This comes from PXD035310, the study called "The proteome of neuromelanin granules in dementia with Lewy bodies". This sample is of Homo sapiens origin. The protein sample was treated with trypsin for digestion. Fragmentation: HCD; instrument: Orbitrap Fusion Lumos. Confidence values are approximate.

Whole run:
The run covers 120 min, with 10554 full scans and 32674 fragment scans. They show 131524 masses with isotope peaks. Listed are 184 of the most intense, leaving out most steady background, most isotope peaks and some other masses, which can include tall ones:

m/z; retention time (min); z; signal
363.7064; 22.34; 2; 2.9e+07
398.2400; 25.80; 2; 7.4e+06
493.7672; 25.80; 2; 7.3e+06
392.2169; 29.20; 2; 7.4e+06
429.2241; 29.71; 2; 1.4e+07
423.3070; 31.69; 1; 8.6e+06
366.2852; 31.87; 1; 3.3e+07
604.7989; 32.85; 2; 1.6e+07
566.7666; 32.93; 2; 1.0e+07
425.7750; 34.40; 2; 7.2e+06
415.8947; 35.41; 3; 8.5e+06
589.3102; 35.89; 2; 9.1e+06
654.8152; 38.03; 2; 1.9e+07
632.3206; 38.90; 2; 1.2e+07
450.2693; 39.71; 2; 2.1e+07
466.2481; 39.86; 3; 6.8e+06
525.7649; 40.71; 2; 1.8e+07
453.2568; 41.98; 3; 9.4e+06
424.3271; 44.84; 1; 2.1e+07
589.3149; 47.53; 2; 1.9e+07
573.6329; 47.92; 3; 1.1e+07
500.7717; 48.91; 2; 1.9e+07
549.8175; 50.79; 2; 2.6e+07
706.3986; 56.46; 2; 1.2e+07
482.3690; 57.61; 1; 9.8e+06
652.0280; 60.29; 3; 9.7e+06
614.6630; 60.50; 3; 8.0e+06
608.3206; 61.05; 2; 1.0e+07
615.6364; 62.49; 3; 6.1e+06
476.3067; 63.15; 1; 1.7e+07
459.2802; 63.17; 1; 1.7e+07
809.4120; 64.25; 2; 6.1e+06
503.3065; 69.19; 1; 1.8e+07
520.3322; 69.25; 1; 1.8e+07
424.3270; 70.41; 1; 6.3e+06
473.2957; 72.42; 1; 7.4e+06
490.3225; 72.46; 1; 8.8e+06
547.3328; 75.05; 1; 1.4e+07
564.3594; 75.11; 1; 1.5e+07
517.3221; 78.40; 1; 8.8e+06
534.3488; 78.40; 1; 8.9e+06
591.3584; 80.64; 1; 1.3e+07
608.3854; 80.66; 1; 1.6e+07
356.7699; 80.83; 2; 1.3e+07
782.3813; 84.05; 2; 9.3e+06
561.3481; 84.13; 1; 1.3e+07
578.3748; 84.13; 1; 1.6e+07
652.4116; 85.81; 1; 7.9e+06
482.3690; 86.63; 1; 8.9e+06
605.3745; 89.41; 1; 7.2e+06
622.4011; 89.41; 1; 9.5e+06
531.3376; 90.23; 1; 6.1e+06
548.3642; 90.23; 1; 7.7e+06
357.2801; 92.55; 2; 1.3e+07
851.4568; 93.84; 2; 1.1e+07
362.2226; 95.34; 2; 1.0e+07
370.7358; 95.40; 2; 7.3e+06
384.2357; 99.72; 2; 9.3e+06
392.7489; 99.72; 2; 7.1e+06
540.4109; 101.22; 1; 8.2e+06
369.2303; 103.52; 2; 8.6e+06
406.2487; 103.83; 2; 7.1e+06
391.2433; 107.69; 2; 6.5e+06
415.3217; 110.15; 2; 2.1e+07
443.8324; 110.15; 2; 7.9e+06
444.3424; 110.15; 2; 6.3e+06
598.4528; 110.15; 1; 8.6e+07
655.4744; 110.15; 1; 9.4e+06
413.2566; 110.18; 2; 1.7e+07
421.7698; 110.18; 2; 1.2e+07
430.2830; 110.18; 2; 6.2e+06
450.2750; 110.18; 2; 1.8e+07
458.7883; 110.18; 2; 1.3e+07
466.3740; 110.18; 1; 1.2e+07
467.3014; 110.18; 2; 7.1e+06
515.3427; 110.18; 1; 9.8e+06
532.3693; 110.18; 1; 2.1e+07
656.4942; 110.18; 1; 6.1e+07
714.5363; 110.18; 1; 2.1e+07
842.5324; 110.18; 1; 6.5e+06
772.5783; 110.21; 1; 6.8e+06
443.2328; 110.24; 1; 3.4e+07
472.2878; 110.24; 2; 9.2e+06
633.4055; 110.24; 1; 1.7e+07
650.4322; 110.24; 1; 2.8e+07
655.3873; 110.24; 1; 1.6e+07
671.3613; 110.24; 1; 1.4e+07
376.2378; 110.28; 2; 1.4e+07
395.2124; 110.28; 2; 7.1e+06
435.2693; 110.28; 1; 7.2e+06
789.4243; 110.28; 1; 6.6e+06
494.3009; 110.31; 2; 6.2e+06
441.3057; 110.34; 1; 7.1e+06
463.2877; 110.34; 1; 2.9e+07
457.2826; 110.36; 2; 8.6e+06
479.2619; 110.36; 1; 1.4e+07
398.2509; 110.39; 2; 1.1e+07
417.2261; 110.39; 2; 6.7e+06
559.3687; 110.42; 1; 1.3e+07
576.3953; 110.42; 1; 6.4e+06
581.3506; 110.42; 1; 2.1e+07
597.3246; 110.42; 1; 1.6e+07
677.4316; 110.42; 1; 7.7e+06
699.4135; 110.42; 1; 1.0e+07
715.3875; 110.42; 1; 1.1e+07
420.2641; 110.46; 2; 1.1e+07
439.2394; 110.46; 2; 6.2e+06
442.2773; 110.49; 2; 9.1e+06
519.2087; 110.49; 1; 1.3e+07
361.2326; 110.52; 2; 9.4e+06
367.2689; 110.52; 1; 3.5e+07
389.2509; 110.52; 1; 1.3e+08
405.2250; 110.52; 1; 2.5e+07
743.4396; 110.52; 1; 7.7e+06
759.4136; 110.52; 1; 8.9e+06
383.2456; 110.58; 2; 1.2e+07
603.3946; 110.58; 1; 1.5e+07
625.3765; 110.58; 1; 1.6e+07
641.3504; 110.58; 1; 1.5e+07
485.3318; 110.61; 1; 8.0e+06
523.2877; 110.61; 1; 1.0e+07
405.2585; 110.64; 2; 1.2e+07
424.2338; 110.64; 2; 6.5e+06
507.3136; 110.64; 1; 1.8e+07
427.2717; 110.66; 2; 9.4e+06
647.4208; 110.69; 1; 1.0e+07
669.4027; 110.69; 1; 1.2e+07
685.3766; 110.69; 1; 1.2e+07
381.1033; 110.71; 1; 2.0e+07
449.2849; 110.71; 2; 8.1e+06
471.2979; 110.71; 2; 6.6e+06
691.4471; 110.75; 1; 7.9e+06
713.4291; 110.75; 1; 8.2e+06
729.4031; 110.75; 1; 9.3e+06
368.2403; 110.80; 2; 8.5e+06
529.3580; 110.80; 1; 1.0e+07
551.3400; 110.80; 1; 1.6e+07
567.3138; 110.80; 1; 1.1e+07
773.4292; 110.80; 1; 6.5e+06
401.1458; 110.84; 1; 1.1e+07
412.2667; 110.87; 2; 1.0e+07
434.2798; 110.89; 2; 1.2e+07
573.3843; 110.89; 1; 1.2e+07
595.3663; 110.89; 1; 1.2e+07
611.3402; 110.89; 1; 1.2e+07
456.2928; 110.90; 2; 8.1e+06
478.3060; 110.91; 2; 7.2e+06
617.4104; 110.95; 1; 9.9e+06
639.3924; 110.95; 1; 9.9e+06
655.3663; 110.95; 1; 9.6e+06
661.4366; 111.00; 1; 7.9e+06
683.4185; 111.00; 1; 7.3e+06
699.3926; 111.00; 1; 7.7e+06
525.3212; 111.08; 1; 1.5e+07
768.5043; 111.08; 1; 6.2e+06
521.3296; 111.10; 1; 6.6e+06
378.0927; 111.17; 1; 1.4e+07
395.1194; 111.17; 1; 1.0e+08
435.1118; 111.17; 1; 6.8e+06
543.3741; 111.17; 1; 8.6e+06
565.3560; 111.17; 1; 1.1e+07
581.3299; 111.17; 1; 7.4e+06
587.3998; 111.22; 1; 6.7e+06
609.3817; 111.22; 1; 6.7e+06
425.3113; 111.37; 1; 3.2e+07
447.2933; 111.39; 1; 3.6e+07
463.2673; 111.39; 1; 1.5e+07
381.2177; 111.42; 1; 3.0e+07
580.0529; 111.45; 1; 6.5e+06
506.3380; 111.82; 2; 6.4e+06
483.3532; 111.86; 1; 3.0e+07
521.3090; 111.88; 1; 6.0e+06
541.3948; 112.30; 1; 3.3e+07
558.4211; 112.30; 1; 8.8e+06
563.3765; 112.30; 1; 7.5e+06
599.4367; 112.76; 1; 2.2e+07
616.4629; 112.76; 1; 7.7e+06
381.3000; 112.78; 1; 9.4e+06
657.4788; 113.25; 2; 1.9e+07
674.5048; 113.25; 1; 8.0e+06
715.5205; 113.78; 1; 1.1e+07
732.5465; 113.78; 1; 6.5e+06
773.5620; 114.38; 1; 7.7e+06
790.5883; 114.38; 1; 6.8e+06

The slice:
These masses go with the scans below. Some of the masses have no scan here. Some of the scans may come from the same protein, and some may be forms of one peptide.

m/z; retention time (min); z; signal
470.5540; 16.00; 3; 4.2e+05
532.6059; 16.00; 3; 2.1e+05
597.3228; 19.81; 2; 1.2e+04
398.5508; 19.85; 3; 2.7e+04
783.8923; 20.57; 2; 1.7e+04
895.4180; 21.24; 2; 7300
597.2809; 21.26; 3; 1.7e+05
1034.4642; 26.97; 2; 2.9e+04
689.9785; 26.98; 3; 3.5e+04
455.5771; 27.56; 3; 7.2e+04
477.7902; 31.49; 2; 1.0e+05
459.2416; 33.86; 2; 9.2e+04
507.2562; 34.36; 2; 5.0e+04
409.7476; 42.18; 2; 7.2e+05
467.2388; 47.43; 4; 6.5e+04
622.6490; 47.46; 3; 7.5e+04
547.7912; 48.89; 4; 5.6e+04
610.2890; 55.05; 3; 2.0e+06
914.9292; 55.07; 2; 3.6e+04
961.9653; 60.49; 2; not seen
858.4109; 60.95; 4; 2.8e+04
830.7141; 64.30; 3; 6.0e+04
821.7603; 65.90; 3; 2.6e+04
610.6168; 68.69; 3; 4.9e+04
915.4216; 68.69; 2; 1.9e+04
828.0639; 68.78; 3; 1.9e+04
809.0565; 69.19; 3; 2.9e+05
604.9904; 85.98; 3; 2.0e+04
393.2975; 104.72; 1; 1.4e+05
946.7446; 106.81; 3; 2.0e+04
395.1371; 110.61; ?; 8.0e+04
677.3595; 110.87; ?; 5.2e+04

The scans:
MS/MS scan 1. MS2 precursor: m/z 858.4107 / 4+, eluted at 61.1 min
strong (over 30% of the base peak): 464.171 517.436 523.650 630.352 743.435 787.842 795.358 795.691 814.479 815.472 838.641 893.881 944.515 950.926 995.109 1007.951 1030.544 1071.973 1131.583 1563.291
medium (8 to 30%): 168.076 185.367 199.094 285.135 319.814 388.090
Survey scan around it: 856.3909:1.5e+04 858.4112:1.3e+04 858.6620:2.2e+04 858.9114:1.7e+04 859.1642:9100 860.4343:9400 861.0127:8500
Interpretation: KAVLASM(ox)DNENM(ox)HTPDIGGQGTTSEAIQDVIR (0.60) or something else (0.40)
Protein: Isocitrate dehydrogenase [NAD] subunit gamma, mitochondrial (IDH3G, P51553), if the peptide is right
Matched peaks: 630.352 = y5, 743.435 = y6, 787.842 = b14^2, 814.479 = y7, 893.881 = b16^2, 1030.544 = y9, 1131.583 = y10

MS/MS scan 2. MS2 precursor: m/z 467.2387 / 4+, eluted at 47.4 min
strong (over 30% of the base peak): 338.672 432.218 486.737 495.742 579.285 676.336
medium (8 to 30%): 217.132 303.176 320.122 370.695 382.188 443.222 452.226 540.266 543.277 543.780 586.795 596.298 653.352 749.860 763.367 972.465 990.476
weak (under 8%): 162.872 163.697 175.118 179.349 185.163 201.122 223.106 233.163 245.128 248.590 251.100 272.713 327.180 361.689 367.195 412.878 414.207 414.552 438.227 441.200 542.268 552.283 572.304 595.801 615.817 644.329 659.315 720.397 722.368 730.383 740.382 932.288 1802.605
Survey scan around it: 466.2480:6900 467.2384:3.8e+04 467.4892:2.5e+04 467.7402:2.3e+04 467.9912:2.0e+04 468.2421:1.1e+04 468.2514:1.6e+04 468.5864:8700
Interpretation: M(ox)RHVISYSLSPFEQR (0.99)
Protein: Cytochrome b-c1 complex subunit 8 (UQCRQ, O14949)
Matched peaks: 175.118 = y1, 201.122 = IS internal, 217.132 = PF-CO internal, 223.106 = SY-CO internal, 245.128 = PF internal, 251.100 = SY internal, 303.176 = y2, 327.180 = b5^2, 338.672 = y5^2, 361.689 = b6-H2O^2, 370.695 = b6^2, 382.188 = y6^2, 414.207 = y3-H2O, 432.218 = y3, 441.200 = b3, 443.222 = b7-H2O^2, 452.226 = b7^2, 486.737 = b8-H2O^2, 495.742 = b8^2, 540.266 = b4, 543.277 = b9-H2O^2, 543.780 = b9-H2O^2 13C, 552.283 = b9^2, 579.285 = y4, 586.795 = b10-H2O^2, 595.801 = b10^2, 644.329 = b11^2, 653.352 = b5, 659.315 = y5-NH3, 676.336 = y5, 722.368 = b6-H2O, 740.382 = b6, 763.367 = y6, 972.465 = b8-H2O, 990.476 = b8

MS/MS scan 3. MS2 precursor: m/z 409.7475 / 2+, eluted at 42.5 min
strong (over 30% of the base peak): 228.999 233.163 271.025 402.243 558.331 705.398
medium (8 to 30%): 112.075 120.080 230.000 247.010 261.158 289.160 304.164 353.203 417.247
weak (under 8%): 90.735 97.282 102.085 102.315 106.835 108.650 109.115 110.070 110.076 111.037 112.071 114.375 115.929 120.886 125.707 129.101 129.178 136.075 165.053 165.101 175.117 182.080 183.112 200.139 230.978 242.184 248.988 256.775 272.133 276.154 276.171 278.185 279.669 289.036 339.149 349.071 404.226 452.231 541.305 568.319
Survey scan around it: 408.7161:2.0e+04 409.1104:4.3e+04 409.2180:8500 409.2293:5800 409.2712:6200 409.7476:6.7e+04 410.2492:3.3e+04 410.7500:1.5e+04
Interpretation: IFK(fo)LGGR (0.90)
Protein: Myelin basic protein (MBP, P02686)
Matched peaks: 120.080 = imm(F), 175.117 = y1, 233.163 = a2, 261.158 = b2, 272.133 = y3-NH3, 276.171 = FK(fo)-CO internal, 279.669 = y5^2, 289.160 = y3, 304.164 = FK(fo) internal, 353.203 = y6^2, 402.243 = y4, 417.247 = b3, 541.305 = y5-NH3, 558.331 = y5, 705.398 = y6

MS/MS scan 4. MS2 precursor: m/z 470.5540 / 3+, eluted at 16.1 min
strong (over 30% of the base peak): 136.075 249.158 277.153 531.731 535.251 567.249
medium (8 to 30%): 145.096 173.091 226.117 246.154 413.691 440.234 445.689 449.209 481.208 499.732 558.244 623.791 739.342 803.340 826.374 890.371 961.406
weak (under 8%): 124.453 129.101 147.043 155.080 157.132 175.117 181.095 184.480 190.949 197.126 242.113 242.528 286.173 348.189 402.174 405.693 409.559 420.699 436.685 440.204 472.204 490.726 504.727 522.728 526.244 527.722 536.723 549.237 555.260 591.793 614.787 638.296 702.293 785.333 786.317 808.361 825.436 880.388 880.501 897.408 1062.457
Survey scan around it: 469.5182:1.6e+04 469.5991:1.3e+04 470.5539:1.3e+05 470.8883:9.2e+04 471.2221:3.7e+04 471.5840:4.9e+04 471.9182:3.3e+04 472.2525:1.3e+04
Interpretation: YLATASTM(ox)DH(cam)AR (0.90)
Protein: Myelin basic protein (MBP, P02686)
Matched peaks: 136.075 = imm(Y), 145.096 = AT-CO internal, 155.080 = AT-H2O internal, 173.091 = AT internal, 175.117 = y1, 246.154 = y2, 249.158 = a2, 277.153 = b2, 286.173 = LAT internal, 348.189 = b3, 402.174 = y6^2, 413.691 = y7-CH4SO^2, 436.685 = y7-H2O^2, 440.234 = y3, 445.689 = y7^2, 449.209 = y8-CH4SO^2, 472.204 = y8-H2O^2, 481.208 = y8^2, 499.732 = y9-CH4SO^2, 522.728 = y9-H2O^2, 531.731 = y9^2, 535.251 = y10-CH4SO^2, 555.260 = y4, 558.244 = y10-H2O^2, 567.249 = y10^2, 591.793 = y11-CH4SO^2, 614.787 = y11-H2O^2, 623.791 = y11^2, 638.296 = y5-CH4SO, 702.293 = y5, 739.342 = y6-CH4SO, 785.333 = y6-H2O, 786.317 = y6-NH3, 803.340 = y6, 826.374 = y7-CH4SO, 890.371 = y7, 897.408 = y8-CH4SO, 961.406 = y8, 1062.457 = y9

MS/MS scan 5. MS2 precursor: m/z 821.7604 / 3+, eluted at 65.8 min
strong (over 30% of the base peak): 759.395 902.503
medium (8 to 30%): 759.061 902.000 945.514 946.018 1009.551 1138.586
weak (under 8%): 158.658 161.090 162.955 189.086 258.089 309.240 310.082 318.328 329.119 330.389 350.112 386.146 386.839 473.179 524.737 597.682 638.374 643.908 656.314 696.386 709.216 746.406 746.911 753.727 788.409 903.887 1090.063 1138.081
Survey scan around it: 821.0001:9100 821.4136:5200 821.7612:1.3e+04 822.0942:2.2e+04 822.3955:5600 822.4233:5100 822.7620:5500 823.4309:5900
Interpretation: TSPC(cam)QSPTISEGPVPSLPIRPSR (0.90)
Protein: Synaptojanin-1 (SYNJ1, O43426)
Matched peaks: 161.090 = a2, 189.086 = b2, 638.374 = y12^2, 746.406 = y14^2, 759.061 = y21^3, 902.000 = y17^2, 945.514 = y18^2, 946.018 = y18^2 13C, 1009.551 = y19^2, 1138.081 = y21^2

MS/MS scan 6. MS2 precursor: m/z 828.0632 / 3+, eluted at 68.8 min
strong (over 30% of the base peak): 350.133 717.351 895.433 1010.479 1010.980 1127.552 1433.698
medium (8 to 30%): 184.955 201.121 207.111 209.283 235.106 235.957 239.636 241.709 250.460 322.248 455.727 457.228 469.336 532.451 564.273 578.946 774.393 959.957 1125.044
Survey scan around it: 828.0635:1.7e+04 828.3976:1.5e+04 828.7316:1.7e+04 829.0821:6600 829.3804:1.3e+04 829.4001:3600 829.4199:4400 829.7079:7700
Interpretation: YADLTEDQLPSC(cam)ESLK(cam)DTIAR (0.15) or YADLTEDQLPSC(cam)ESLKD(cam)TIAR (0.15) or YADLTEDQLPSC(cam)E(cam)SLKDTIAR (0.10) or something else (0.60)
The doubt is over which residue is modified.
Protein: Phosphoglycerate mutase 1 (PGAM1, P18669), if the peptide is right
Matched peaks (best match): 201.121 = SL internal, 207.111 = a2, 235.106 = b2, 350.133 = b3, 717.351 = y12^2, 895.433 = y15^2, 959.957 = y16^2, 1010.479 = y17^2, 1010.980 = y17^2 13C, 1433.698 = y12

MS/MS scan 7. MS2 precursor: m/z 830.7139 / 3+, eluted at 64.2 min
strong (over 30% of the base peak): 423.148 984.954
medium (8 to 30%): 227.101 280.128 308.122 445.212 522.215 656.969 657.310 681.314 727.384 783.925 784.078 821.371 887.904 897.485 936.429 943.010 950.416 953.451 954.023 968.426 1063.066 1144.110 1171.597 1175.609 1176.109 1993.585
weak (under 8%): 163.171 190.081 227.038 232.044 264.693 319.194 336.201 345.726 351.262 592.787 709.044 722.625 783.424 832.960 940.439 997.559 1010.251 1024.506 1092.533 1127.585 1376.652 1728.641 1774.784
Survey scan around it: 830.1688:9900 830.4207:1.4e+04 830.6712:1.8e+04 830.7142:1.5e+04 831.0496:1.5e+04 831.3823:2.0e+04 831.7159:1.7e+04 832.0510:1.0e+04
Interpretation: (cam)-SYDVPPPPM(ox)EPDHPFYSNISK (0.30) or something else (0.70)
Protein: Phosphoglycerate mutase 1 (PGAM1, P18669) (or a close relative), if the peptide is right
Matched peaks: 227.101 = EP internal, 280.128 = a2, 308.122 = b2, 423.148 = b3, 522.215 = b4, 887.904 = y15^2, 936.429 = y16^2, 984.954 = y17^2, 1092.533 = y9, 1774.784 = y15

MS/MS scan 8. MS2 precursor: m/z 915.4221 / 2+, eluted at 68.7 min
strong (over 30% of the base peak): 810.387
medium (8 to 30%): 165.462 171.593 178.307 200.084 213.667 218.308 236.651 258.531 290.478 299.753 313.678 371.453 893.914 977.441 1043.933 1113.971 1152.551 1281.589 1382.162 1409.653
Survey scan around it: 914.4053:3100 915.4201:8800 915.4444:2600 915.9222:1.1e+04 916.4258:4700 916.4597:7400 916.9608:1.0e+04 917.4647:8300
Interpretation: FSWGAEGQR(cit)PGFGYGGR (0.90)
Protein: Myelin basic protein (MBP, P02686)
Matched peaks: 810.387 = y8, 1152.551 = y11, 1281.589 = y12, 1409.653 = y14

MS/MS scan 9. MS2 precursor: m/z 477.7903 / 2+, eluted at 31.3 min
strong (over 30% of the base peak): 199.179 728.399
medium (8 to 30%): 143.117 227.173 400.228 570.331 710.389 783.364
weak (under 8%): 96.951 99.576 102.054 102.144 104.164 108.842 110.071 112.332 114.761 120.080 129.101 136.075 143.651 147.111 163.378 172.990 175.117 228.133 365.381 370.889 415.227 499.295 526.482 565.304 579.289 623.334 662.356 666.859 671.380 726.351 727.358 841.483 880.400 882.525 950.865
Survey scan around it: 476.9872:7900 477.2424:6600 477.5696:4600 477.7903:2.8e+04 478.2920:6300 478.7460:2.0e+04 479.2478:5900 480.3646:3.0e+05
Interpretation: LIGTAVPQR (0.99)
Protein: Microtubule-associated protein RP/EB family member 3 (MAPRE3, Q9UPY8)
Matched peaks: 175.117 = y1, 199.179 = a2, 227.173 = b2, 400.228 = y3, 499.295 = y4, 570.331 = y5, 671.380 = y6, 710.389 = y7-H2O, 728.399 = y7, 841.483 = y8

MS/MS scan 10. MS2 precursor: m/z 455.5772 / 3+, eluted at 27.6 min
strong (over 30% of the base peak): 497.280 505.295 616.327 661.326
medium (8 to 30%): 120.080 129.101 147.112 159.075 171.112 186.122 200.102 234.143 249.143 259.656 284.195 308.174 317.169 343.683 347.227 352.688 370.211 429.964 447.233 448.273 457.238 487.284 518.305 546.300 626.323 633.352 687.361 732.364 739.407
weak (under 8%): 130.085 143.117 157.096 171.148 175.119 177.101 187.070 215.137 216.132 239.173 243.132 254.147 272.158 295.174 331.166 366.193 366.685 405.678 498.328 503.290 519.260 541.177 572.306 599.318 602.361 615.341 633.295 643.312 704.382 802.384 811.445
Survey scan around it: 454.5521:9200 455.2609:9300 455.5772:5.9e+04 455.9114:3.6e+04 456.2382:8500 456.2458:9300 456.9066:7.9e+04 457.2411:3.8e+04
Interpretation: (cam)-GFKGVDAQGTLSK (0.60) or GFK(cam)GVDAQGTLSK (0.10) or something else (0.30)
The doubt is over which residue is modified.
Protein: Myelin basic protein (MBP, P02686), if the peptide is right
Matched peaks (best match): 120.080 = imm(F), 129.101 = y1-H2O, 130.085 = y1-NH3, 147.112 = y1, 157.096 = GV internal, 159.075 = GT internal, 186.122 = KG internal, 187.070 = DA internal, 200.102 = AQ internal, 215.137 = TL internal, 216.132 = y2-H2O, 234.143 = y2, 254.147 = GTL-H2O internal, 272.158 = GTL internal, 308.174 = y6-H2O^2, 331.166 = b6^2, 347.227 = y3, 366.685 = b7^2, 447.233 = b4, 448.273 = y4, 487.284 = y5-H2O, 505.295 = y5, 518.305 = a5, 546.300 = b5, 615.341 = y6-H2O, 616.327 = y6-NH3, 633.352 = y6, 643.312 = b6-H2O, 661.326 = b6, 687.361 = y7-NH3, 704.382 = y7, 732.364 = b7, 802.384 = y8-NH3

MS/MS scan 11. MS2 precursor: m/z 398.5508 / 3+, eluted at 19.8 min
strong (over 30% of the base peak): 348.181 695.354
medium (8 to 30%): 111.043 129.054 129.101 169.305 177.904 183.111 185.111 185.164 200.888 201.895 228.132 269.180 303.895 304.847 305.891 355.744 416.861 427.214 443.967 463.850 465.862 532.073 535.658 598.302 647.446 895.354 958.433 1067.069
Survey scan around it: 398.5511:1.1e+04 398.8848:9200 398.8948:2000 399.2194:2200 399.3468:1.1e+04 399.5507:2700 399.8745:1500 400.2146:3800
Interpretation: AGVISAPQSHAR (0.90)
Protein: Synaptojanin-1 (SYNJ1, O43426)
Matched peaks: 228.132 = b3, 348.181 = y6^2, 427.214 = y8^2, 598.302 = y5, 695.354 = y6

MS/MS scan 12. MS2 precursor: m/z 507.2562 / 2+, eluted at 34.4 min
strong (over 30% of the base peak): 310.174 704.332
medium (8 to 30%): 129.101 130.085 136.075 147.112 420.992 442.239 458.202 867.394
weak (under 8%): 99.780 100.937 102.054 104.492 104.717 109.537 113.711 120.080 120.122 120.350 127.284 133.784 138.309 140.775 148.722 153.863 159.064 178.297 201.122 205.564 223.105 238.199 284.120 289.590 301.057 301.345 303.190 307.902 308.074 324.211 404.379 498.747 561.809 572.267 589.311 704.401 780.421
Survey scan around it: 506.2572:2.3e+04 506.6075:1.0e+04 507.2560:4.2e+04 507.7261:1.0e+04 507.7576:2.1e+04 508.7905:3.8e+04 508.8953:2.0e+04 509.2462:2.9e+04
Interpretation: no peptide assigned

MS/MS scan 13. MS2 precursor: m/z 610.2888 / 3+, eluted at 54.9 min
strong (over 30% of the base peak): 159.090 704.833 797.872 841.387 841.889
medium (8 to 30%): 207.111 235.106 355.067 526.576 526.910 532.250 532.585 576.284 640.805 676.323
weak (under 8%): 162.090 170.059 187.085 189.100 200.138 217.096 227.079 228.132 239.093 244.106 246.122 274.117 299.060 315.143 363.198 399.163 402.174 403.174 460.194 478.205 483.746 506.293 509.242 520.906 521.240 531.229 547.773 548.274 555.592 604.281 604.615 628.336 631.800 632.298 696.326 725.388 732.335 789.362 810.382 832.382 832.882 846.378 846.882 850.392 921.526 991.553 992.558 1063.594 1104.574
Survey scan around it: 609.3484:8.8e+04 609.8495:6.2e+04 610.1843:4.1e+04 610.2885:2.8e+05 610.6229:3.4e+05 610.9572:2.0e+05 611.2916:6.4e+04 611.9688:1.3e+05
Interpretation: FSWGAEGQRPGFGYGGR (0.99)
Protein: Myelin basic protein (MBP, P02686)
Matched peaks: 159.090 = imm(W), 207.111 = a2, 217.096 = b2-H2O, 235.106 = b2, 244.106 = WG internal, 246.122 = SW-CO internal, 274.117 = SW internal, 315.143 = WGA internal, 402.174 = SWGA internal, 403.174 = b3-H2O, 460.194 = b4-H2O, 478.205 = b4, 483.746 = y9^2, 509.242 = y5, 531.229 = b5-H2O, 532.250 = y15^3, 532.585 = y15^3 13C, 547.773 = y10^2, 548.274 = y10^2 13C, 576.284 = y11^2, 604.281 = precursor-H2O^3, 604.615 = precursor-H2O^3 13C, 631.800 = y12-H2O^2, 640.805 = y12^2, 676.323 = y13^2, 696.326 = y14-NH3^2, 704.833 = y14^2, 789.362 = y15-NH3^2, 797.872 = y15^2, 810.382 = y8, 832.382 = y16-H2O^2, 832.882 = y16-NH3^2, 841.387 = y16^2, 841.889 = y16^2 13C

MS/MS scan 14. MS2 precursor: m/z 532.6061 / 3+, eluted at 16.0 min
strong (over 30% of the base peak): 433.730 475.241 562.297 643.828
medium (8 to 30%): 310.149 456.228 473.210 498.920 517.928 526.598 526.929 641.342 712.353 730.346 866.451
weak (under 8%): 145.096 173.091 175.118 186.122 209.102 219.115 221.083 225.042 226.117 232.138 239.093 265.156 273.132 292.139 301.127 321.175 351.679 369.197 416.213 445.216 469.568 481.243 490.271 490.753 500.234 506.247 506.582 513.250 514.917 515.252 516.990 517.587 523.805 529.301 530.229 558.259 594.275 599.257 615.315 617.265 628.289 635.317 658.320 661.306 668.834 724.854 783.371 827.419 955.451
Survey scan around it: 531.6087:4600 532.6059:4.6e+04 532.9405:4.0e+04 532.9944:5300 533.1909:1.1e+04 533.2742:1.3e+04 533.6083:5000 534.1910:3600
Interpretation: TAHYGSLPQK(cam)SHGR (0.65) or TAHYGSLPQKSH(cam)GR (0.05) or something else (0.30)
The doubt is over which residue is modified.
Protein: Myelin basic protein (MBP, P02686), if the peptide is right
Matched peaks (best match): 145.096 = a2, 173.091 = b2, 175.118 = y1, 209.102 = AH internal, 226.117 = PQ internal, 232.138 = y2, 273.132 = HY-CO internal, 292.139 = b3-H2O, 301.127 = HY internal, 310.149 = b3, 321.175 = y5^2, 369.197 = y3, 433.730 = y7^2, 445.216 = a4, 456.228 = y4, 473.210 = b4, 475.241 = y12^3, 490.271 = y8^2, 498.920 = y13^3, 526.598 = precursor-H2O^3, 526.929 = precursor-NH3^3, 530.229 = b5, 562.297 = y10^2, 599.257 = b6-H2O, 617.265 = b6, 635.317 = y11-NH3^2, 641.342 = y5, 643.828 = y11^2, 712.353 = y12^2, 730.346 = b7, 866.451 = y7, 955.451 = b9

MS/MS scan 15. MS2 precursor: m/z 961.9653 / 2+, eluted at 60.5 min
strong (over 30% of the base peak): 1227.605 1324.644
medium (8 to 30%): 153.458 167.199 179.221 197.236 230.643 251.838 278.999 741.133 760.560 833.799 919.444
Interpretation: QGQDVAPPPNPGDQIFN(deam)K (0.45) or QGQDVAPPPNPGDQ(deam)IFNK (0.15) or something else (0.40)
The doubt is over which residue is modified.
Protein: Microtubule-associated protein RP/EB family member 3 (MAPRE3, Q9UPY8), if the peptide is right
Matched peaks (best match): 919.444 = y8, 1227.605 = y11, 1324.644 = y12

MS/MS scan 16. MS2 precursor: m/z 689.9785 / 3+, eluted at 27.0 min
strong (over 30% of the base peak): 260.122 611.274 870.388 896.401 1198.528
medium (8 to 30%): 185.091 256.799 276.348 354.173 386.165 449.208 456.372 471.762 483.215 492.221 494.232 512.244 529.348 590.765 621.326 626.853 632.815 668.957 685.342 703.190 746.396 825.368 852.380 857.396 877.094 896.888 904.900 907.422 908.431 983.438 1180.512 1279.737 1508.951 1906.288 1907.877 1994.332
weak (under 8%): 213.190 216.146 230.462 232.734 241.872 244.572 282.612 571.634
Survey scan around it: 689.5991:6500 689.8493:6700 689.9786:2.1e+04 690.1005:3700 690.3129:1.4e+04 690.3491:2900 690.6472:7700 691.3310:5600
Interpretation: SSHSLPSEASSQPQQEQPSG (0.90)
Protein: a variant or close relative of Synaptojanin-1 (SYNJ1, O43426)
Matched peaks: 185.091 = PS internal, 260.122 = y3, 354.173 = QPQ internal, 386.165 = QQE internal, 483.215 = b10-H2O^2, 492.221 = b10^2, 494.232 = b5-H2O, 512.244 = b5, 590.765 = b12-H2O^2, 611.274 = PQQEQ internal, 825.368 = b8, 852.380 = y8-H2O, 870.388 = y8, 896.401 = b9, 904.900 = b17^2, 983.438 = b10, 1180.512 = b12-H2O, 1198.528 = b12

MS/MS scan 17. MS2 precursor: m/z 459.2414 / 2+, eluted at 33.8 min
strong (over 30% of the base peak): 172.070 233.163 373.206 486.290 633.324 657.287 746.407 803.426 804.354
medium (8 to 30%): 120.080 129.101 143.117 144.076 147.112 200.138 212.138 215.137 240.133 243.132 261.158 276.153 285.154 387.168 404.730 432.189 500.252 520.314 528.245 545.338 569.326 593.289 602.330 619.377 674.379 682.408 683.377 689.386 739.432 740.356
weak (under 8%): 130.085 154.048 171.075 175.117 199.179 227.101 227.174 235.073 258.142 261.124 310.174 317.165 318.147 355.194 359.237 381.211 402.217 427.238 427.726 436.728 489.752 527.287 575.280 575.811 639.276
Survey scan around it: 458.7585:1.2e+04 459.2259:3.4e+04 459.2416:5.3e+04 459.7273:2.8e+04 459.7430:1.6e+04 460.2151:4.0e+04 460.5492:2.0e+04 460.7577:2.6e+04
Interpretation: (cam)-GGIM(ox)LPEK (0.85) or something else (0.15)
Protein: 10 kDa heat shock protein, mitochondrial (HSPE1, P61604)
Matched peaks: 129.101 = y1-H2O, 130.085 = y1-NH3, 144.076 = a2, 147.112 = y1, 172.070 = b2, 227.101 = PE internal, 258.142 = y2-H2O, 261.124 = IM(ox) internal, 276.153 = y2, 285.154 = b3, 317.165 = y5^2, 318.147 = GIM(ox) internal, 355.194 = y3-H2O, 373.206 = y3, 402.217 = y7^2, 427.238 = precursor-CH4SO^2, 432.189 = b4, 486.290 = y4, 569.326 = y5-CH4SO, 633.324 = y5, 682.408 = y6-CH4SO, 739.432 = y7-CH4SO, 746.407 = y6, 803.426 = y7

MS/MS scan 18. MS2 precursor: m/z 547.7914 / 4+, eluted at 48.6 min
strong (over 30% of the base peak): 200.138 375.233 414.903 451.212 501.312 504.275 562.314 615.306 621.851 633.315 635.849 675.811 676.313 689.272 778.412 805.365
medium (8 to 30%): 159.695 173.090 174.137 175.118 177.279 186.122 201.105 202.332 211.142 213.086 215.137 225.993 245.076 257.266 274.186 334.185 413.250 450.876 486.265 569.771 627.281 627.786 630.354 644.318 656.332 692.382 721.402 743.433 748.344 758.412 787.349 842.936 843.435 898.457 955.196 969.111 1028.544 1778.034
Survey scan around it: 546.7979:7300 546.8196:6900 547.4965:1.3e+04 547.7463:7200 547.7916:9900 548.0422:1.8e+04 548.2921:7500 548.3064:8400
Interpretation: (cam)-NLKPIKPM(ox)QFLGDEETVR (0.55) or (cam)-NLKP(ox)IKPMQFLGDEETVR (0.05) or (cam)-NLKPIKP(ox)MQFLGDEETVR (0.05) or something else (0.35)
The doubt is over which residue is modified.
Protein: Phosphoglycerate mutase 1 (PGAM1, P18669), if the peptide is right
Matched peaks (best match): 175.118 = y1, 211.142 = PI internal, 245.076 = DE internal, 274.186 = y2, 375.233 = y3, 413.250 = b3, 451.212 = y8-NH3^2, 486.265 = y4-H2O, 504.275 = y4, 562.314 = b9^2, 615.306 = y5-H2O, 633.315 = y5, 635.849 = b10^2, 748.344 = y6, 778.412 = b13^2, 787.349 = y7-H2O, 805.365 = y7, 842.936 = b14^2, 843.435 = b14^2 13C, 898.457 = b15-H2O^2

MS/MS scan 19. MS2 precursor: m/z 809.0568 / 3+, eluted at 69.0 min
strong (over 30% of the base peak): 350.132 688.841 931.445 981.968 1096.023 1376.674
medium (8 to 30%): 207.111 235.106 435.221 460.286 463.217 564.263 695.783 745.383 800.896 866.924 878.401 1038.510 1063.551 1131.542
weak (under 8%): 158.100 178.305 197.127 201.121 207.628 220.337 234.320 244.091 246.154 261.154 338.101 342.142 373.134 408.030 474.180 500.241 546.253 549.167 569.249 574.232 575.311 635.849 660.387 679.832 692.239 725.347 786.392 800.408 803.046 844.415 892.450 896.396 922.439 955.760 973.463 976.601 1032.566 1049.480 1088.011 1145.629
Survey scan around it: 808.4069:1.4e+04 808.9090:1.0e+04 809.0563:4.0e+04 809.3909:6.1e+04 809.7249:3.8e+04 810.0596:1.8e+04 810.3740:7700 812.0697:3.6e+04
Interpretation: YADLTEDQLPSC(cam)ESLKDTIAR (0.99)
Protein: Phosphoglycerate mutase 1 (PGAM1, P18669)
Matched peaks: 201.121 = SL internal, 207.111 = a2, 235.106 = b2, 244.091 = DQ internal, 246.154 = y2, 350.132 = b3, 373.134 = EDQ internal, 435.221 = a4, 460.286 = y4, 463.217 = b4, 474.180 = TEDQ internal, 546.253 = b5-H2O, 564.263 = b5, 575.311 = y5, 679.832 = y12-H2O^2, 688.841 = y12^2, 745.383 = y13^2, 800.408 = y14-H2O^2, 800.896 = y14-NH3^2, 803.046 = precursor-H2O^3, 866.924 = y15^2, 922.439 = y16-H2O^2, 931.445 = y16^2, 973.463 = y17-NH3^2, 981.968 = y17^2, 1032.566 = y9, 1038.510 = y18^2, 1049.480 = b9, 1096.023 = y19^2, 1131.542 = y20^2, 1376.674 = y12

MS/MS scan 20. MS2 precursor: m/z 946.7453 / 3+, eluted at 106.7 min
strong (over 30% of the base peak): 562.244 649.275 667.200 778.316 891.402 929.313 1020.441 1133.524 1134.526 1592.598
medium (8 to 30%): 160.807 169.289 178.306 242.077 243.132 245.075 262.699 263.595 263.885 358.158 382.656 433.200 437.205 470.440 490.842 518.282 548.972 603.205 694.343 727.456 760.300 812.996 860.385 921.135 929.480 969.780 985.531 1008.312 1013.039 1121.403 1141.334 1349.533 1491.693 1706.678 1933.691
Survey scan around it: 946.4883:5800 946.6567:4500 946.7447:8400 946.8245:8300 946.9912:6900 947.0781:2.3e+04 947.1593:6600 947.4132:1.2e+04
Interpretation: GM(ox)EADM(ox)PDEINIDELLELESEEER (0.90)
Protein: Protein phosphatase 1 regulatory subunit 14A (PPP1R14A, Q96A00)
Matched peaks: 243.132 = EI internal, 245.075 = DE internal, 358.158 = DEI internal, 433.200 = y3, 562.244 = y4, 603.205 = b6-CH4SO, 649.275 = y5, 667.200 = b6, 760.300 = y6-H2O, 778.316 = y6, 891.402 = y7, 1008.312 = b9, 1020.441 = y8, 1121.403 = b10, 1133.524 = y9, 1134.526 = y9 13C, 1592.598 = b14

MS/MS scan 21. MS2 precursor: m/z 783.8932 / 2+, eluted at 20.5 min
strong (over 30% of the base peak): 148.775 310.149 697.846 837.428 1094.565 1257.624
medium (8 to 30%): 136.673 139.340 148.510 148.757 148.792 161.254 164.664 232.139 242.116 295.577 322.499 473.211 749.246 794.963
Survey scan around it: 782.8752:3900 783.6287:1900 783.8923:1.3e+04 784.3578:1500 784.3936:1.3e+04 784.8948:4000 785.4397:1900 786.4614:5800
Interpretation: TAHYGSLPQK(fo)SHGR (0.35) or something else (0.65)
Protein: Myelin basic protein (MBP, P02686), if the peptide is right
Matched peaks: 232.139 = y2, 310.149 = b3, 473.211 = b4, 697.846 = y12^2, 837.428 = y7, 1094.565 = y10, 1257.624 = y11

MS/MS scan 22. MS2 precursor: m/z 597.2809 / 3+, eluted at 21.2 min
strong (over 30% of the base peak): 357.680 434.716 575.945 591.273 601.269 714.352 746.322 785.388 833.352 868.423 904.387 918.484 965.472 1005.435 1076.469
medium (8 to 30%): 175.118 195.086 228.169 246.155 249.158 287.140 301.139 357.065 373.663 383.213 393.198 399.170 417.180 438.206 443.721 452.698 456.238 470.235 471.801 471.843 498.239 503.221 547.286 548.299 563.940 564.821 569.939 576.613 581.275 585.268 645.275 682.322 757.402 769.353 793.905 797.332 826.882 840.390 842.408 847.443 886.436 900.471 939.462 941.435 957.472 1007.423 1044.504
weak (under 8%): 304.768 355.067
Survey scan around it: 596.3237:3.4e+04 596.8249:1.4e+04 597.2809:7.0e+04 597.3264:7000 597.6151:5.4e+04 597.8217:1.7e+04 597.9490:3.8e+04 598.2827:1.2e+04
Interpretation: HGSK(fo)YLATASTM(ox)DHAR (0.85) or something else (0.15)
Protein: Myelin basic protein (MBP, P02686)
Matched peaks: 175.118 = y1, 195.086 = b2, 246.155 = y2, 301.139 = b5^2, 357.680 = b6^2, 373.663 = y6^2, 383.213 = y3, 393.198 = b7^2, 417.180 = y7^2, 434.716 = b8-H2O^2, 438.206 = b4, 443.721 = b8^2, 452.698 = y8^2, 470.235 = b9-H2O^2, 498.239 = y4, 503.221 = y9^2, 575.945 = precursor-CH4SO^3, 581.275 = y5-CH4SO, 591.273 = precursor-H2O^3, 601.269 = b5, 645.275 = y5, 682.322 = y6-CH4SO, 714.352 = b6, 746.322 = y6, 769.353 = y7-CH4SO, 785.388 = b7, 826.882 = y15^2, 833.352 = y7, 840.390 = y8-CH4SO, 868.423 = b8-H2O, 886.436 = b8, 904.387 = y8, 939.462 = b9-H2O, 941.435 = y9-CH4SO, 957.472 = b9, 1005.435 = y9, 1044.504 = b10, 1076.469 = y10

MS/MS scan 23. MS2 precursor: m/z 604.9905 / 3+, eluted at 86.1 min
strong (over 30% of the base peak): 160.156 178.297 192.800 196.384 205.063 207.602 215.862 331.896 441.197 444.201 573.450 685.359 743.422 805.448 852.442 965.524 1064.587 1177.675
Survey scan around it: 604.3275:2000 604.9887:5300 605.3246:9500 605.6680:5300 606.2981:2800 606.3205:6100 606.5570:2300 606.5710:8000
Interpretation: GM(ox)GGAFVLVLYDEIK(cam)K (0.15) or GM(ox)GGAFVLVLYD(cam)EIKK (0.10) or GM(ox)GGAFVLVLYDE(cam)IKK (0.10) or something else (0.65)
The doubt is over which residue is modified.
Protein: ADP/ATP translocase 1 (SLC25A4, P12235) (or a close relative), if the peptide is right
Matched peaks (best match): 205.063 = b2, 685.359 = b8-CH4SO, 852.442 = y6, 965.524 = y7, 1064.587 = y8, 1177.675 = y9

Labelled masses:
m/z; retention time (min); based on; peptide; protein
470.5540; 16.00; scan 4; YLATASTM(ox)DH(cam)AR; MBP
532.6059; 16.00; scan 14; TAHYGSLPQK(cam)SHGR (uncertain); MBP, if the peptide is right
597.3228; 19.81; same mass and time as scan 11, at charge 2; AGVISAPQSHAR; SYNJ1
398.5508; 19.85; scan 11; AGVISAPQSHAR; SYNJ1
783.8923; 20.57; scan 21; TAHYGSLPQK(fo)SHGR (only a guess); MBP, if the peptide is right
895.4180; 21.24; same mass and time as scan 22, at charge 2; HGSK(fo)YLATASTM(ox)DHAR; MBP
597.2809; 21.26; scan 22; HGSK(fo)YLATASTM(ox)DHAR; MBP
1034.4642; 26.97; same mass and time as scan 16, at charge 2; SSHSLPSEASSQPQQEQPSG; a variant or close relative of SYNJ1
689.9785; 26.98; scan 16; SSHSLPSEASSQPQQEQPSG; a variant or close relative of SYNJ1
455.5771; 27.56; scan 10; (cam)-GFKGVDAQGTLSK (uncertain); MBP, if the peptide is right
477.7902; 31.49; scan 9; LIGTAVPQR; MAPRE3
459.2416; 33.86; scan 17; (cam)-GGIM(ox)LPEK; HSPE1
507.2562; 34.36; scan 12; unknown; -
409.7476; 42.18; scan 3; IFK(fo)LGGR; MBP
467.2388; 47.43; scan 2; M(ox)RHVISYSLSPFEQR; UQCRQ
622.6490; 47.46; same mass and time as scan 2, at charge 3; M(ox)RHVISYSLSPFEQR; UQCRQ
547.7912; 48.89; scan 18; (cam)-NLKPIKPM(ox)QFLGDEETVR (uncertain); PGAM1, if the peptide is right
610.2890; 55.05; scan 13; FSWGAEGQRPGFGYGGR; MBP
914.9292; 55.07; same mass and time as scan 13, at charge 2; FSWGAEGQRPGFGYGGR; MBP
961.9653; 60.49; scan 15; QGQDVAPPPNPGDQIFN(deam)K (only a guess); MAPRE3, if the peptide is right
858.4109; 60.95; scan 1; KAVLASM(ox)DNENM(ox)HTPDIGGQGTTSEAIQDVIR (uncertain); IDH3G, if the peptide is right
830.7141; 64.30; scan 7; (cam)-SYDVPPPPM(ox)EPDHPFYSNISK (only a guess); PGAM1 (or a close relative), if the peptide is right
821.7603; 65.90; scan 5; TSPC(cam)QSPTISEGPVPSLPIRPSR; SYNJ1
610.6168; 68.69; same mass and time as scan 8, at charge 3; FSWGAEGQR(cit)PGFGYGGR; MBP
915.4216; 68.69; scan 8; FSWGAEGQR(cit)PGFGYGGR; MBP
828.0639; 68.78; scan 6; YADLTEDQLPSC(cam)ESLK(cam)DTIAR (only a guess); PGAM1, if the peptide is right
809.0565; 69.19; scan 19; YADLTEDQLPSC(cam)ESLKDTIAR; PGAM1
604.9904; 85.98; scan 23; GM(ox)GGAFVLVLYDEIK(cam)K (only a guess); SLC25A4 (or a close relative), if the peptide is right
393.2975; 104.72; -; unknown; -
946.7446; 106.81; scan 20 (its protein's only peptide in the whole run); GM(ox)EADM(ox)PDEINIDELLELESEEER; PPP1R14A (rests on one peptide)
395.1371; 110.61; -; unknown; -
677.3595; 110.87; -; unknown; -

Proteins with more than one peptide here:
- Scans 3, 4, 8, 13 and 22: 4 peptides of Myelin basic protein (MBP, P02686). These scans cover residues 144-159, 248-264 and 287-293 of its 304 residues. Scans 10, 14 and 21 may belong here too.
- Scans 5, 11 and 16: 3 peptides of Synaptojanin-1 (SYNJ1, O43426) or of its close relatives.